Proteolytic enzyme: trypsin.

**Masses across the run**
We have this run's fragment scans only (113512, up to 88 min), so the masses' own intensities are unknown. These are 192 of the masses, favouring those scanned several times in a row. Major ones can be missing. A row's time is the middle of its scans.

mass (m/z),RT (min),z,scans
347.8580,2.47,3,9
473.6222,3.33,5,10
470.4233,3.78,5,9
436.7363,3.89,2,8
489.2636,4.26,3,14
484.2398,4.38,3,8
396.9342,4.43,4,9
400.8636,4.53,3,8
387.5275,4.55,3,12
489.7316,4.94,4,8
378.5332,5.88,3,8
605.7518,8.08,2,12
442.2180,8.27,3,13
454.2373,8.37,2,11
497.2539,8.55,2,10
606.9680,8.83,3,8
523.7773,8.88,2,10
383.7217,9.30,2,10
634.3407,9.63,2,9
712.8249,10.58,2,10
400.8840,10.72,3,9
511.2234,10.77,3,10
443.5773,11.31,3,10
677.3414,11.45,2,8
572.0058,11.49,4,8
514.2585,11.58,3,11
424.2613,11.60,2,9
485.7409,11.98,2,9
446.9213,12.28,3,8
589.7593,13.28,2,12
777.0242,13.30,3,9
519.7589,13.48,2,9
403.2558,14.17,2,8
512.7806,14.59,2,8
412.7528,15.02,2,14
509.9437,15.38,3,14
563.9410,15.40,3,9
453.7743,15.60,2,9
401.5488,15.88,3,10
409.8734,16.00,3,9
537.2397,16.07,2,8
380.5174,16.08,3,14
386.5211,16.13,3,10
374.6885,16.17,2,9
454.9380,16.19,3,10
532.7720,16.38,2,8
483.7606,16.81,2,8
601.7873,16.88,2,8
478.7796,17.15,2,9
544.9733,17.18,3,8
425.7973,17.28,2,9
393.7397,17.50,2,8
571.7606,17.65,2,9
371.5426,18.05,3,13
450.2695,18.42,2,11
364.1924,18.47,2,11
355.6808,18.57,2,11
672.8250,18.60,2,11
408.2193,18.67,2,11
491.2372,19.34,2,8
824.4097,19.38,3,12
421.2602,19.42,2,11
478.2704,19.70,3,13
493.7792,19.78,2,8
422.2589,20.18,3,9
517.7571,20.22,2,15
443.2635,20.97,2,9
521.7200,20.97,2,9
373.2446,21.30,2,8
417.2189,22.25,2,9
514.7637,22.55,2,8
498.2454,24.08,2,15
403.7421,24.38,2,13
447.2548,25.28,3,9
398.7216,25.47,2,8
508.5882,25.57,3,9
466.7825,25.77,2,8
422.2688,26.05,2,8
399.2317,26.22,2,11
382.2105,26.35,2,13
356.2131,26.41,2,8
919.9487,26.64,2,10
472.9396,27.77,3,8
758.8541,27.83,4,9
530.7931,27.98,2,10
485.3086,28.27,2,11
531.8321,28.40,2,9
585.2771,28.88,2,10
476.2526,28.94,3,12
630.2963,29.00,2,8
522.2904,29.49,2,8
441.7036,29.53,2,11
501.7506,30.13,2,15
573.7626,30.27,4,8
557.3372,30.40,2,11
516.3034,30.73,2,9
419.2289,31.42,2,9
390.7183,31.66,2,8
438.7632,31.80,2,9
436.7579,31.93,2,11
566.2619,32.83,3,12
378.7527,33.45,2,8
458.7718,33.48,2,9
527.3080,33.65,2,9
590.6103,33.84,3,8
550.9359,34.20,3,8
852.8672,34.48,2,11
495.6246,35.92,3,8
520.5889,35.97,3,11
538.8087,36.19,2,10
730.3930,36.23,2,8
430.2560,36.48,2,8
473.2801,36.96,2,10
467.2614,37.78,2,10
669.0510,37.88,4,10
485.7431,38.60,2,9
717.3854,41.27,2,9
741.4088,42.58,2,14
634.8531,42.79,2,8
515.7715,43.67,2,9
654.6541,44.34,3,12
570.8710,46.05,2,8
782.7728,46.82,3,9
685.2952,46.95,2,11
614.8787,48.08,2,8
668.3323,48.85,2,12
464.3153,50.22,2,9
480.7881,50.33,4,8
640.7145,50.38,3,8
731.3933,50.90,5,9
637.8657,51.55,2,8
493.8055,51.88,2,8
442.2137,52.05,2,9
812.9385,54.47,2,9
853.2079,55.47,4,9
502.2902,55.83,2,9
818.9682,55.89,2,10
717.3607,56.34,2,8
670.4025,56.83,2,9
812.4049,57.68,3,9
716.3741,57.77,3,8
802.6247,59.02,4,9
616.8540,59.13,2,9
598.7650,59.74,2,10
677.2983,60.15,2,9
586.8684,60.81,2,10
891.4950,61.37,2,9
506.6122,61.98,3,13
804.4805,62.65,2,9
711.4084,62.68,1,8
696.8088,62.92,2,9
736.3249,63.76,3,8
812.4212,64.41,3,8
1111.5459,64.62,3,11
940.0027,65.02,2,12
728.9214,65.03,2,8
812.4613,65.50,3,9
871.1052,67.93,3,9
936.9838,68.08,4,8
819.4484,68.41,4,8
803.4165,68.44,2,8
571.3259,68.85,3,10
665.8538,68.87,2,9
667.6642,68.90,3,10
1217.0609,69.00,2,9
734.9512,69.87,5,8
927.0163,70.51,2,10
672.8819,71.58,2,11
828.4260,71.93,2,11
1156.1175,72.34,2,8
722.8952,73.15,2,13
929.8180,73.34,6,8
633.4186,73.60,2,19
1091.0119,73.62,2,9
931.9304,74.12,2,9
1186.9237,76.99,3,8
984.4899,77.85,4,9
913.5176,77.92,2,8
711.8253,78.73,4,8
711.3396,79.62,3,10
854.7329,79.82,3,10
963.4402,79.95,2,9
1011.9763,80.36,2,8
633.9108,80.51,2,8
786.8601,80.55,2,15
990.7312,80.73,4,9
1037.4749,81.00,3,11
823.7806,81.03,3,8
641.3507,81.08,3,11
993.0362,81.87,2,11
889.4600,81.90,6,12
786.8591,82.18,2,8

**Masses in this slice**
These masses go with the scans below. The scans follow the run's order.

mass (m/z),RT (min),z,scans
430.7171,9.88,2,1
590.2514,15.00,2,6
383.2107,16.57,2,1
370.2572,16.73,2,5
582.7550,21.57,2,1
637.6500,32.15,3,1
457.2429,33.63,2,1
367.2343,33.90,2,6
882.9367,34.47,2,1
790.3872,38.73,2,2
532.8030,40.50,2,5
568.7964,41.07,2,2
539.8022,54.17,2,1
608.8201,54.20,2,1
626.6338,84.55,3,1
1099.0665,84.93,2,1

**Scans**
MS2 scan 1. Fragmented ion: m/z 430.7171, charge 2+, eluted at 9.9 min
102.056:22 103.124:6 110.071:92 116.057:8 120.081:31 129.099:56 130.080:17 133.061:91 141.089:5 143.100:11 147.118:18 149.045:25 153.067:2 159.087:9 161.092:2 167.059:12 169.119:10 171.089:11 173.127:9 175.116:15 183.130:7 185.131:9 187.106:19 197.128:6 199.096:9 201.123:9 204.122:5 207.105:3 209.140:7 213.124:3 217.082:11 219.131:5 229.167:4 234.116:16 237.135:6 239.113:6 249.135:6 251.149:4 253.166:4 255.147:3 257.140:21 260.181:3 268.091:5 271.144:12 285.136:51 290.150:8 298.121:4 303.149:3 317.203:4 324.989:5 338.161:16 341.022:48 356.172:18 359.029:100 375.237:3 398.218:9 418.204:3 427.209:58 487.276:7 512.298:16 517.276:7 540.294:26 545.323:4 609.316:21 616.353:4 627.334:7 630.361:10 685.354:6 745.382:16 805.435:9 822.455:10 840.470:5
Peak annotations: 110.071 -> immonium H | 120.081 -> immonium F | 133.061 -> y1 | 217.082 -> y2-NH3 | 257.140 -> a2 | 285.136 -> b2 | 290.150 -> internal-FAA | 338.161 -> b3-H2O | 356.172 -> b3 | 427.209 -> b4 | 512.298 -> a5 | 540.294 -> b5 | 609.316 -> b6-H2O
Candidate: HFAALSTN 99%

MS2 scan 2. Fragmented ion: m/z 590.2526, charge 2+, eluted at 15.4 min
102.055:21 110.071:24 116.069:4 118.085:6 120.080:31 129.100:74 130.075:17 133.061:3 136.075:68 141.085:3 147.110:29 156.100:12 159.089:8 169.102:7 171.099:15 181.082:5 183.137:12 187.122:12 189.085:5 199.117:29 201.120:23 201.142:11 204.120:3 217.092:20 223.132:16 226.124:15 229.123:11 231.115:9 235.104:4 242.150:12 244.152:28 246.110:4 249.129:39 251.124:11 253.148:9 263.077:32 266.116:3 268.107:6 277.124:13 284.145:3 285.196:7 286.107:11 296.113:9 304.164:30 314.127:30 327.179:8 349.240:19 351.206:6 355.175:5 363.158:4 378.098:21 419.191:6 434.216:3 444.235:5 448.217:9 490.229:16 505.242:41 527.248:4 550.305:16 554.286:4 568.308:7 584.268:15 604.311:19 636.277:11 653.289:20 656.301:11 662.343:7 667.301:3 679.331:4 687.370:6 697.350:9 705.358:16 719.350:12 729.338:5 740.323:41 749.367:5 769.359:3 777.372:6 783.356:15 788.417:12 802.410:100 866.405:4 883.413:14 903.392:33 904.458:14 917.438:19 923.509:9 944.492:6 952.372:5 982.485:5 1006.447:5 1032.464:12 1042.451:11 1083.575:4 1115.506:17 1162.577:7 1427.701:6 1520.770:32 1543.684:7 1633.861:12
Peak annotations: 159.089 -> immonium W | 378.098 -> b3 | 448.217 -> y3 | 505.242 -> y4 | 604.311 -> y5 | 705.358 -> y6 | 802.410 -> y7 | 917.438 -> y8 | 1032.464 -> y9
Candidate: M(+15.99)DDPTVGWDK 99%

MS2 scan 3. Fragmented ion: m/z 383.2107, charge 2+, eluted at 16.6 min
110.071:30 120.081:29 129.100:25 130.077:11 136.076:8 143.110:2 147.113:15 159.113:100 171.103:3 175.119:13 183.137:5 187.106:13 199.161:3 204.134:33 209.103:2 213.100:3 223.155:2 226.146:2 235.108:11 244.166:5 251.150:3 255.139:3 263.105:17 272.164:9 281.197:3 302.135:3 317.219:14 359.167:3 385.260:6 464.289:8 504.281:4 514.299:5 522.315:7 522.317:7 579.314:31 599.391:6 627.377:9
Peak annotations: 120.081 -> immonium F | 147.113 -> y1 | 159.113 -> a2 | 187.106 -> b2 | 204.134 -> y2 | 235.108 -> internal-DF-CO | 263.105 -> internal-DF | 302.135 -> b3 | 317.219 -> y3 | 464.289 -> y4 | 579.314 -> y5
Candidate: SVDFIGK 75%; else none of these 25%

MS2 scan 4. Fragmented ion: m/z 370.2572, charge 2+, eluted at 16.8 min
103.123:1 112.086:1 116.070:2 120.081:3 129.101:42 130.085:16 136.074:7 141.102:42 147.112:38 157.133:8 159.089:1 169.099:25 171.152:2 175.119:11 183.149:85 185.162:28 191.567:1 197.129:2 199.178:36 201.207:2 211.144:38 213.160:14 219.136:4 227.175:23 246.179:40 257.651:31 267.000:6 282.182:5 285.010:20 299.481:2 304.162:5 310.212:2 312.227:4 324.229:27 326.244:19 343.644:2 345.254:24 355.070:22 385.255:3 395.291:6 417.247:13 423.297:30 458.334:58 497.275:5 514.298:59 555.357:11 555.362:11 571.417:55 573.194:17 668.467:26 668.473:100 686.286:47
Peak annotations: 129.101 -> y1-H2O | 130.085 -> y1-NH3 | 141.102 -> a2 | 147.112 -> y1 | 169.099 -> b2 | 246.179 -> y2 | 282.182 -> b3 | 312.227 -> internal-IVV | 324.229 -> internal-PII | 326.244 -> internal-IIV | 345.254 -> y3 | 423.297 -> internal-PIIV | 458.334 -> y4 | 571.417 -> y5 | 668.473 -> y6
Candidate: APIIVVK 99%

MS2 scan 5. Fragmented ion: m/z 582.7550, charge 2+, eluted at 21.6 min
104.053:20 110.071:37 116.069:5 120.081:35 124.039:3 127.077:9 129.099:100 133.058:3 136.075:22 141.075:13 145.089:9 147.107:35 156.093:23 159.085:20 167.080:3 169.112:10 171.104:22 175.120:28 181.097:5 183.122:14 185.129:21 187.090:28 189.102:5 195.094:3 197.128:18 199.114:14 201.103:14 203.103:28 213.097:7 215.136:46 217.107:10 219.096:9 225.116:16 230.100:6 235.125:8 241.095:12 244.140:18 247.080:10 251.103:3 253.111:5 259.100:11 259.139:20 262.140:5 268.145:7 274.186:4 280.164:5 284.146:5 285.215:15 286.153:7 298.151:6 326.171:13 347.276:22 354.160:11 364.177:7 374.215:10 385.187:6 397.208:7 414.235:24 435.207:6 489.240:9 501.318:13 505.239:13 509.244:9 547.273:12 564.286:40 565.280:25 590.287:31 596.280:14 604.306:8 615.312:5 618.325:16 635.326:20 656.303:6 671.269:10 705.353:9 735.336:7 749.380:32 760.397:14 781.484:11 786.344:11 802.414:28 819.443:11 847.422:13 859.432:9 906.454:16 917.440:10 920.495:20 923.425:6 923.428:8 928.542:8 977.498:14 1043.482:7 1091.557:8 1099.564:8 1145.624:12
Peak annotations: 104.053 -> immonium M | 262.140 -> y2 | 505.239 -> y4 | 604.306 -> y5 | 705.353 -> y6 | 802.414 -> y7 | 917.440 -> y8
Candidate: MDDPTVGWDK via the M+1 peak 90%

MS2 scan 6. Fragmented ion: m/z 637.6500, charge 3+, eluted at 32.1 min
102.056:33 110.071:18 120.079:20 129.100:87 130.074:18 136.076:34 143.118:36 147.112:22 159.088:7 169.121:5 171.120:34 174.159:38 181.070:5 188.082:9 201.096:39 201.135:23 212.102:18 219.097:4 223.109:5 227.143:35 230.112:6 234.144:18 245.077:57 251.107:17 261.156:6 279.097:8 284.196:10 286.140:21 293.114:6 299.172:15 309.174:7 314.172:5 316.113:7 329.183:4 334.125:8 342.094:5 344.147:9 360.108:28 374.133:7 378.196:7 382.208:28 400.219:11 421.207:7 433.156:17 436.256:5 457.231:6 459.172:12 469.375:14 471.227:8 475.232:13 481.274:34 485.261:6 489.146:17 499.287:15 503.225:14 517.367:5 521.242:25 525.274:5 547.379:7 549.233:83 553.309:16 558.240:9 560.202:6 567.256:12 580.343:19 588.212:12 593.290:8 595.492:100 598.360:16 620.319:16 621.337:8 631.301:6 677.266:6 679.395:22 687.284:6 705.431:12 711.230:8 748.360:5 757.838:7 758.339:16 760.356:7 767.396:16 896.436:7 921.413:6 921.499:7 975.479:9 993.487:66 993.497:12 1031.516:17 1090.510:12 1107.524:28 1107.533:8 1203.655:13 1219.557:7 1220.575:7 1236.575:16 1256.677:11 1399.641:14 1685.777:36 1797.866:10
Peak annotations: 102.056 -> immonium E | 120.079 -> immonium F | 136.076 -> immonium Y | 147.112 -> y1 | 234.144 -> y2 | 284.196 -> b3 | 620.319 -> y5 | 757.838 -> y12^2+ | 767.396 -> y6 | 896.436 -> y7 | 975.479 -> y8-H2O | 993.487 -> y8 | 1090.510 -> y9-NH3 | 1107.533 -> y9 | 1219.557 -> y10-NH3 | 1236.575 -> y10 | 1399.641 -> y11 | 1797.866 -> y15
Candidate: IIGLDYENPEFKEESK 99%

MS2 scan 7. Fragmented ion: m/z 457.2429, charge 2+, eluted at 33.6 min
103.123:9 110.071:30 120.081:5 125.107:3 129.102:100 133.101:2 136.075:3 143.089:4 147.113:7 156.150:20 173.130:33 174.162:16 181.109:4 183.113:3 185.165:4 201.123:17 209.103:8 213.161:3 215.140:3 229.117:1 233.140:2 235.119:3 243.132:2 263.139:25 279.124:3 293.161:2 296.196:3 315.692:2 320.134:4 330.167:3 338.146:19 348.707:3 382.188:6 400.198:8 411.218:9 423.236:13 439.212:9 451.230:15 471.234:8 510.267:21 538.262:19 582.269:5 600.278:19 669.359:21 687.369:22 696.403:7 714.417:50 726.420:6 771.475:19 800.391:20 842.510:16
Peak annotations: 110.071 -> immonium H | 120.081 -> immonium F | 173.130 -> a2 | 183.113 -> b2-H2O | 201.123 -> b2 | 263.139 -> y2 | 296.196 -> b3-H2O | 320.134 -> internal-EAH-H2O | 330.167 -> internal-SIE | 338.146 -> internal-EAH | 382.188 -> y3-H2O | 400.198 -> y3 | 451.230 -> internal-IEAH | 471.234 -> y4 | 582.269 -> y5-H2O | 600.278 -> y5 | 800.391 -> y7
Candidate: LSIEAHPF 99%

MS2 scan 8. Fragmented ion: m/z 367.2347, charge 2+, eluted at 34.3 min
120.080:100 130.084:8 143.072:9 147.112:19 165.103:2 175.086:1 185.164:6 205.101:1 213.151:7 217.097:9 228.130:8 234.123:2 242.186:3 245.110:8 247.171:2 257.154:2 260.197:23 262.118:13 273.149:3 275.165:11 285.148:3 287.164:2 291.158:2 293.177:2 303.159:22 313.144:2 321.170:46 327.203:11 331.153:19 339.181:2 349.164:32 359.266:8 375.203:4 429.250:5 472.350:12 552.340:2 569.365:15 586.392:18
Peak annotations: 120.080 -> immonium F | 130.084 -> y1-NH3 | 147.112 -> y1 | 234.123 -> a3 | 242.186 -> y2-H2O | 260.197 -> y2 | 262.118 -> b3 | 327.203 -> internal-GGVL | 472.350 -> y4 | 569.365 -> y6-NH3 | 586.392 -> y6
Candidate: FGGVLLK 90%

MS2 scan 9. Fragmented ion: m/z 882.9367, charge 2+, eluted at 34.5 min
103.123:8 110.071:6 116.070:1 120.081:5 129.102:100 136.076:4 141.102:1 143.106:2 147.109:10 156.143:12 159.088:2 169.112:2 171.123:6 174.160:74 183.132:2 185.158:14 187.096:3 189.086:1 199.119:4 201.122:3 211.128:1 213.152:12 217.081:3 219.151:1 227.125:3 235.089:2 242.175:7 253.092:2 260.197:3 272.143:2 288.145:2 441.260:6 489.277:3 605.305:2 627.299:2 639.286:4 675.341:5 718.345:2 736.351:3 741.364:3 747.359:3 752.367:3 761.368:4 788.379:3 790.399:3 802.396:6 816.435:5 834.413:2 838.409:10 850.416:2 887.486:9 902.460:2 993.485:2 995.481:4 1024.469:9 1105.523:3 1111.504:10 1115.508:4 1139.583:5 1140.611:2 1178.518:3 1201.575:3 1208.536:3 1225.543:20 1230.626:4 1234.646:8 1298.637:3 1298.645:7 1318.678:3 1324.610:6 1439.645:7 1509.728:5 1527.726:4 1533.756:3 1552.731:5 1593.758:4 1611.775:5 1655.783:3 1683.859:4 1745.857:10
Peak annotations: 136.076 -> immonium Y | 489.277 -> y4 | 675.341 -> y6 | 838.409 -> y7 | 1024.469 -> y9 | 1111.504 -> y10 | 1225.543 -> y11 | 1324.610 -> y12 | 1439.645 -> y13 | 1552.731 -> y14
Candidate: VILDVNSGEYGESLNR 99%

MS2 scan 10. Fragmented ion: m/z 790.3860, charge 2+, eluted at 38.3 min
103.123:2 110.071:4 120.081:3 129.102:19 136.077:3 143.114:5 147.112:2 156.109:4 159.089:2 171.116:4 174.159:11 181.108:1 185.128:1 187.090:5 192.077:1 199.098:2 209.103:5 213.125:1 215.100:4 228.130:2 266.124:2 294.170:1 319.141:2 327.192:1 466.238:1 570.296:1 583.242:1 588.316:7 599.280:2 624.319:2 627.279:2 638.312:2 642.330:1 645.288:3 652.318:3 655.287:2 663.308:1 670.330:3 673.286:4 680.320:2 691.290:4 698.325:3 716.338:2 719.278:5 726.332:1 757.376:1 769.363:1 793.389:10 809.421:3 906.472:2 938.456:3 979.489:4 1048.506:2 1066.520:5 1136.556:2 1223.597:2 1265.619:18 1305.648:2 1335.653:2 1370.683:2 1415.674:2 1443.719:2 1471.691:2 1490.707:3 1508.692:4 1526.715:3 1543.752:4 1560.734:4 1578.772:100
Peak annotations: 110.071 -> immonium H | 136.077 -> immonium Y | 171.116 -> b2 | 228.130 -> b3 | 319.141 -> y2 | 583.242 -> y4 | 769.363 -> b8-H2O | 793.389 -> y6 | 906.472 -> y7 | 1136.556 -> y9 | 1223.597 -> y10 | 1490.707 -> y13-H2O
Candidate: AVGESTEIPLTYYH 85%; else none of these 15%

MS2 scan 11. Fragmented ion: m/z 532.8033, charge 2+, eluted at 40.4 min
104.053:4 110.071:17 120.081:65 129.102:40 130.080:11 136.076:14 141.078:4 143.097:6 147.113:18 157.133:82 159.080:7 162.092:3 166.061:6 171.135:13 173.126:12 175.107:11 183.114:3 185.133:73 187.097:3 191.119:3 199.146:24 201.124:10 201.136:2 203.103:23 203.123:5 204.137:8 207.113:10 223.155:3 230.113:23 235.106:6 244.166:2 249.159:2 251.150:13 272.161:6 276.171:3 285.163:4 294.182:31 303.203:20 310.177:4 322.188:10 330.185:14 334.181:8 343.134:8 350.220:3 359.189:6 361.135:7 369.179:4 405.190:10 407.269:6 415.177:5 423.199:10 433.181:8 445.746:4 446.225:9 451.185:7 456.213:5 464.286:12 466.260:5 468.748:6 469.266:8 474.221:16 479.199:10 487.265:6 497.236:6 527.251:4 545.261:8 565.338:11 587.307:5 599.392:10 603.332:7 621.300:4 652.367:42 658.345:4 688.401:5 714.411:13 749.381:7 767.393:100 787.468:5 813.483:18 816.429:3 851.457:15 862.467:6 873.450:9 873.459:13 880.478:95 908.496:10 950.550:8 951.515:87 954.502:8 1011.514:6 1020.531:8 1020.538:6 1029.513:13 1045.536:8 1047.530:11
Peak annotations: 120.081 -> immonium F | 129.102 -> y1-H2O | 147.113 -> y1 | 157.133 -> a2 | 272.161 -> internal-TGI | 276.171 -> y2-H2O | 294.182 -> y2 | 361.135 -> internal-DSTG | 407.269 -> y3 | 464.286 -> y4 | 565.338 -> y5 | 652.367 -> y6 | 658.345 -> b7 | 749.381 -> y7-H2O | 767.393 -> y7 | 862.467 -> y8-H2O | 880.478 -> y8 | 951.515 -> y9
Candidate: IAIDSTGIFK 99%

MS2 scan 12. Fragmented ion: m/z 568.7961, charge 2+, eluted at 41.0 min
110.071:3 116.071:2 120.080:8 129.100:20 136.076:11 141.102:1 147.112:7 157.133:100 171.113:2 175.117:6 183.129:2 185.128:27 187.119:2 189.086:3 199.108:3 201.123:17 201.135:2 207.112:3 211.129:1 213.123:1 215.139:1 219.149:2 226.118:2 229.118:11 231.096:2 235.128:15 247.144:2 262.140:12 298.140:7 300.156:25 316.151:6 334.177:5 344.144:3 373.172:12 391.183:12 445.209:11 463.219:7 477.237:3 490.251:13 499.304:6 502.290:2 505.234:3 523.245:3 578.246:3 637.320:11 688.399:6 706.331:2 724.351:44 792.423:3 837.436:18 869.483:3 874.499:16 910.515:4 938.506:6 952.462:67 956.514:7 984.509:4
Peak annotations: 120.080 -> immonium F | 147.112 -> y1 | 157.133 -> a2 | 185.128 -> b2 | 201.123 -> internal-IS | 219.149 -> internal-FV-CO | 229.118 -> internal-ID | 247.144 -> internal-FV | 262.140 -> y2 | 298.140 -> internal-DIS-H2O | 300.156 -> b3 | 316.151 -> internal-DIS | 334.177 -> internal-SFV | 344.144 -> internal-VED | 373.172 -> y3-H2O | 391.183 -> y3 | 463.219 -> internal-DISF | 490.251 -> y4 | 637.320 -> y5 | 724.351 -> y6 | 837.436 -> y7 | 952.462 -> y8
Candidate: AIDISFVEDK 99%

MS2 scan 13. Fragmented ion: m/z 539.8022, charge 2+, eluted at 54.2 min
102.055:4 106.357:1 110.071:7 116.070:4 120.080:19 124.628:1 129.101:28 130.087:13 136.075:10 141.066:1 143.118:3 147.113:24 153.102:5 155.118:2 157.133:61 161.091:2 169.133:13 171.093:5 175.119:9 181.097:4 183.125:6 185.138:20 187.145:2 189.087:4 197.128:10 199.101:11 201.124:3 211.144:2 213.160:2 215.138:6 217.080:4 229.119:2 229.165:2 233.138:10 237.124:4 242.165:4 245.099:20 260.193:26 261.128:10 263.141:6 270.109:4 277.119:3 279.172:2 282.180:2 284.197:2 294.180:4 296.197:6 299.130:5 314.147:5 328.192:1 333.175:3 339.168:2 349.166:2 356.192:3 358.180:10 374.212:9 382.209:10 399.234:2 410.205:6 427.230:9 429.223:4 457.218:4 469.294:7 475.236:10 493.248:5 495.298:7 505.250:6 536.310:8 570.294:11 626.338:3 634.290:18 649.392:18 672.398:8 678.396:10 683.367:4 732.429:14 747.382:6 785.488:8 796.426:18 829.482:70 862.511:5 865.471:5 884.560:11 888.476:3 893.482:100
Peak annotations: 102.055 -> immonium E | 120.080 -> immonium F | 129.101 -> y1-H2O | 130.087 -> y1-NH3 | 147.113 -> y1 | 157.133 -> a2 | 260.193 -> y2 | 282.180 -> b3 | 358.180 -> internal-LPM(+15.99) | 429.223 -> b4 | 505.250 -> internal-PM(+15.99)LF | 536.310 -> y4 | 634.290 -> internal-PM(+15.99)LFE | 649.392 -> y5 | 732.429 -> y6-CH4SO | 796.426 -> y6 | 829.482 -> y7-CH4SO | 893.482 -> y7
Candidate: ALPM(+15.99)LFELK via the M+1 peak 90%

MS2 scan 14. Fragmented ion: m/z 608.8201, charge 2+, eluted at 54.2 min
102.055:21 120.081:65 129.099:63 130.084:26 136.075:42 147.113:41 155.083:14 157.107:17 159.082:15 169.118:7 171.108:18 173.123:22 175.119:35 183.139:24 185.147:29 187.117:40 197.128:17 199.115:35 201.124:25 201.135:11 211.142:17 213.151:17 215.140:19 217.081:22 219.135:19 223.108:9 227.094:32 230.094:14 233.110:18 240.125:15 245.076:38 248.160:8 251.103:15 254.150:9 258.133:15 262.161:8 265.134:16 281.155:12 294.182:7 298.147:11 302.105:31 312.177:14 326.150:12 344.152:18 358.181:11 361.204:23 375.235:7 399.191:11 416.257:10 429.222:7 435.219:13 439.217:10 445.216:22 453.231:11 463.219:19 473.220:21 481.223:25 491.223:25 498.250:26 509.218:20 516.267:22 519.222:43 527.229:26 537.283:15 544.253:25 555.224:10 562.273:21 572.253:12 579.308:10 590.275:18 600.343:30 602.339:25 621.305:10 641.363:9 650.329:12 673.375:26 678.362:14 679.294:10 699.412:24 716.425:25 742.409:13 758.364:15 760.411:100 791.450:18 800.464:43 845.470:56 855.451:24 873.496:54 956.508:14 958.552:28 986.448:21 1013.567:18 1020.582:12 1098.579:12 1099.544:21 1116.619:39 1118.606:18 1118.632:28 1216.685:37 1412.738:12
Peak annotations: 102.055 -> a1 | 157.107 -> y1-H2O | 175.119 -> y1 | 217.081 -> a2 | 245.076 -> b2 | 416.257 -> y4 | 439.217 -> b4-H2O | 516.267 -> a5 | 544.253 -> b5 | 602.339 -> y5 | 673.375 -> y6 | 742.409 -> y7-H2O | 760.411 -> y7 | 873.496 -> y8
Candidate: EDVLSAWAGIR 99%

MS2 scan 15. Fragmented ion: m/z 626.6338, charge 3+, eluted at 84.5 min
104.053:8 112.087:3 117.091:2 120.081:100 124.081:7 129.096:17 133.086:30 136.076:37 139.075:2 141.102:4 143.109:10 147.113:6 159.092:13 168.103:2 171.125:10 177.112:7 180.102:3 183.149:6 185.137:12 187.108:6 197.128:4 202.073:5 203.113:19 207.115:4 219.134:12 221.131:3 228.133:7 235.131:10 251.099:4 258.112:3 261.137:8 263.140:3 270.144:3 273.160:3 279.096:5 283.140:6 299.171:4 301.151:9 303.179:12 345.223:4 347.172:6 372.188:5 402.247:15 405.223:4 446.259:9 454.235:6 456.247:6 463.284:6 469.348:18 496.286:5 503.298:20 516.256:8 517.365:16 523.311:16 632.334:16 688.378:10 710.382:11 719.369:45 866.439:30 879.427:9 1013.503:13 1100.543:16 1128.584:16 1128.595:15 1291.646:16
Peak annotations: 104.053 -> immonium M | 112.087 -> immonium R-NH3 | 120.081 -> immonium F | 228.133 -> internal-VAG | 273.160 -> a3 | 283.140 -> b3-H2O | 299.171 -> internal-VAQ | 301.151 -> b3 | 303.179 -> y3 | 347.172 -> internal-AQF | 372.188 -> b4 | 402.247 -> y4 | 503.298 -> y5 | 632.334 -> y6 | 719.369 -> y7 | 866.439 -> y8 | 1013.503 -> y9 | 1100.543 -> y10
Candidate: NSVAQFMSFFSETVAGR 99%

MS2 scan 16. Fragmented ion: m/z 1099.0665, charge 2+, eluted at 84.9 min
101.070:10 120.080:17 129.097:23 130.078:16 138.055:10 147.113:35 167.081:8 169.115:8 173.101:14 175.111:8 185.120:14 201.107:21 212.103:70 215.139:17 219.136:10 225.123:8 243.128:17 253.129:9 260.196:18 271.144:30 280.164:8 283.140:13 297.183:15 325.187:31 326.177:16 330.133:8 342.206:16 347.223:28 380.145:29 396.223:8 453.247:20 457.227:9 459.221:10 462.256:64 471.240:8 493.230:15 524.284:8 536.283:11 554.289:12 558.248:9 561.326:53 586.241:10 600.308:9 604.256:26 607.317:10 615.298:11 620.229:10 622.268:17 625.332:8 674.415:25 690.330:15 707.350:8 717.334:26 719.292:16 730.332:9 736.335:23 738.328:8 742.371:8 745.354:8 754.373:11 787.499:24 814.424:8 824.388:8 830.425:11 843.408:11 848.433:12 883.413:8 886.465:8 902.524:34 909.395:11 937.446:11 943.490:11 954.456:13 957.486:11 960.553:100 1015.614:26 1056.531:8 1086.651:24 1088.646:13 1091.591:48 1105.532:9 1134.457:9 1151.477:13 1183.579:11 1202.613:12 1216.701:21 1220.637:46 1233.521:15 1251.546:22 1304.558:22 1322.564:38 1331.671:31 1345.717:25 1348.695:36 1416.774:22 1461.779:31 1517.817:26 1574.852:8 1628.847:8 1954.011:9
Peak annotations: 101.070 -> immonium Q | 120.080 -> immonium F | 147.113 -> y1 | 215.139 -> a2 | 225.123 -> b2-H2O | 260.196 -> y2 | 326.177 -> b3-H2O | 380.145 -> internal-TYD | 493.230 -> internal-LTYD | 604.256 -> b5-H2O | 622.268 -> b5 | 717.334 -> b6-H2O | 830.425 -> b7-H2O | 848.433 -> b7 | 960.553 -> y8 | 1091.591 -> y9 | 1105.532 -> b9 | 1202.613 -> y10-H2O | 1220.637 -> y10 | 1331.671 -> y11-NH3 | 1348.695 -> y11 | 1461.779 -> y12 | 1574.852 -> y13 | 1954.011 -> y16
Candidate: ELTYDLLQEMPFLNQTIK via the M+1 peak 99%

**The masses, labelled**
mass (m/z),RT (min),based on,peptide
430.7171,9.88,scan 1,HFAALSTN
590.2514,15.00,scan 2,M(+15.99)DDPTVGWDK
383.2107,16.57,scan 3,SVDFIGK (uncertain)
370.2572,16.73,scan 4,APIIVVK
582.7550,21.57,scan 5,MDDPTVGWDK via the M+1 peak
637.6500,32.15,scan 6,IIGLDYENPEFKEESK
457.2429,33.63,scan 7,LSIEAHPF
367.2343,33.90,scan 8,FGGVLLK
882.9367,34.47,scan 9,VILDVNSGEYGESLNR
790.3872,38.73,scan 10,AVGESTEIPLTYYH
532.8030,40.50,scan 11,IAIDSTGIFK
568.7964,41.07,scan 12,AIDISFVEDK
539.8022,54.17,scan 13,ALPM(+15.99)LFELK via the M+1 peak
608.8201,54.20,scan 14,EDVLSAWAGIR
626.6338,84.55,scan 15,NSVAQFMSFFSETVAGR
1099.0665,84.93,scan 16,ELTYDLLQEMPFLNQTIK via the M+1 peak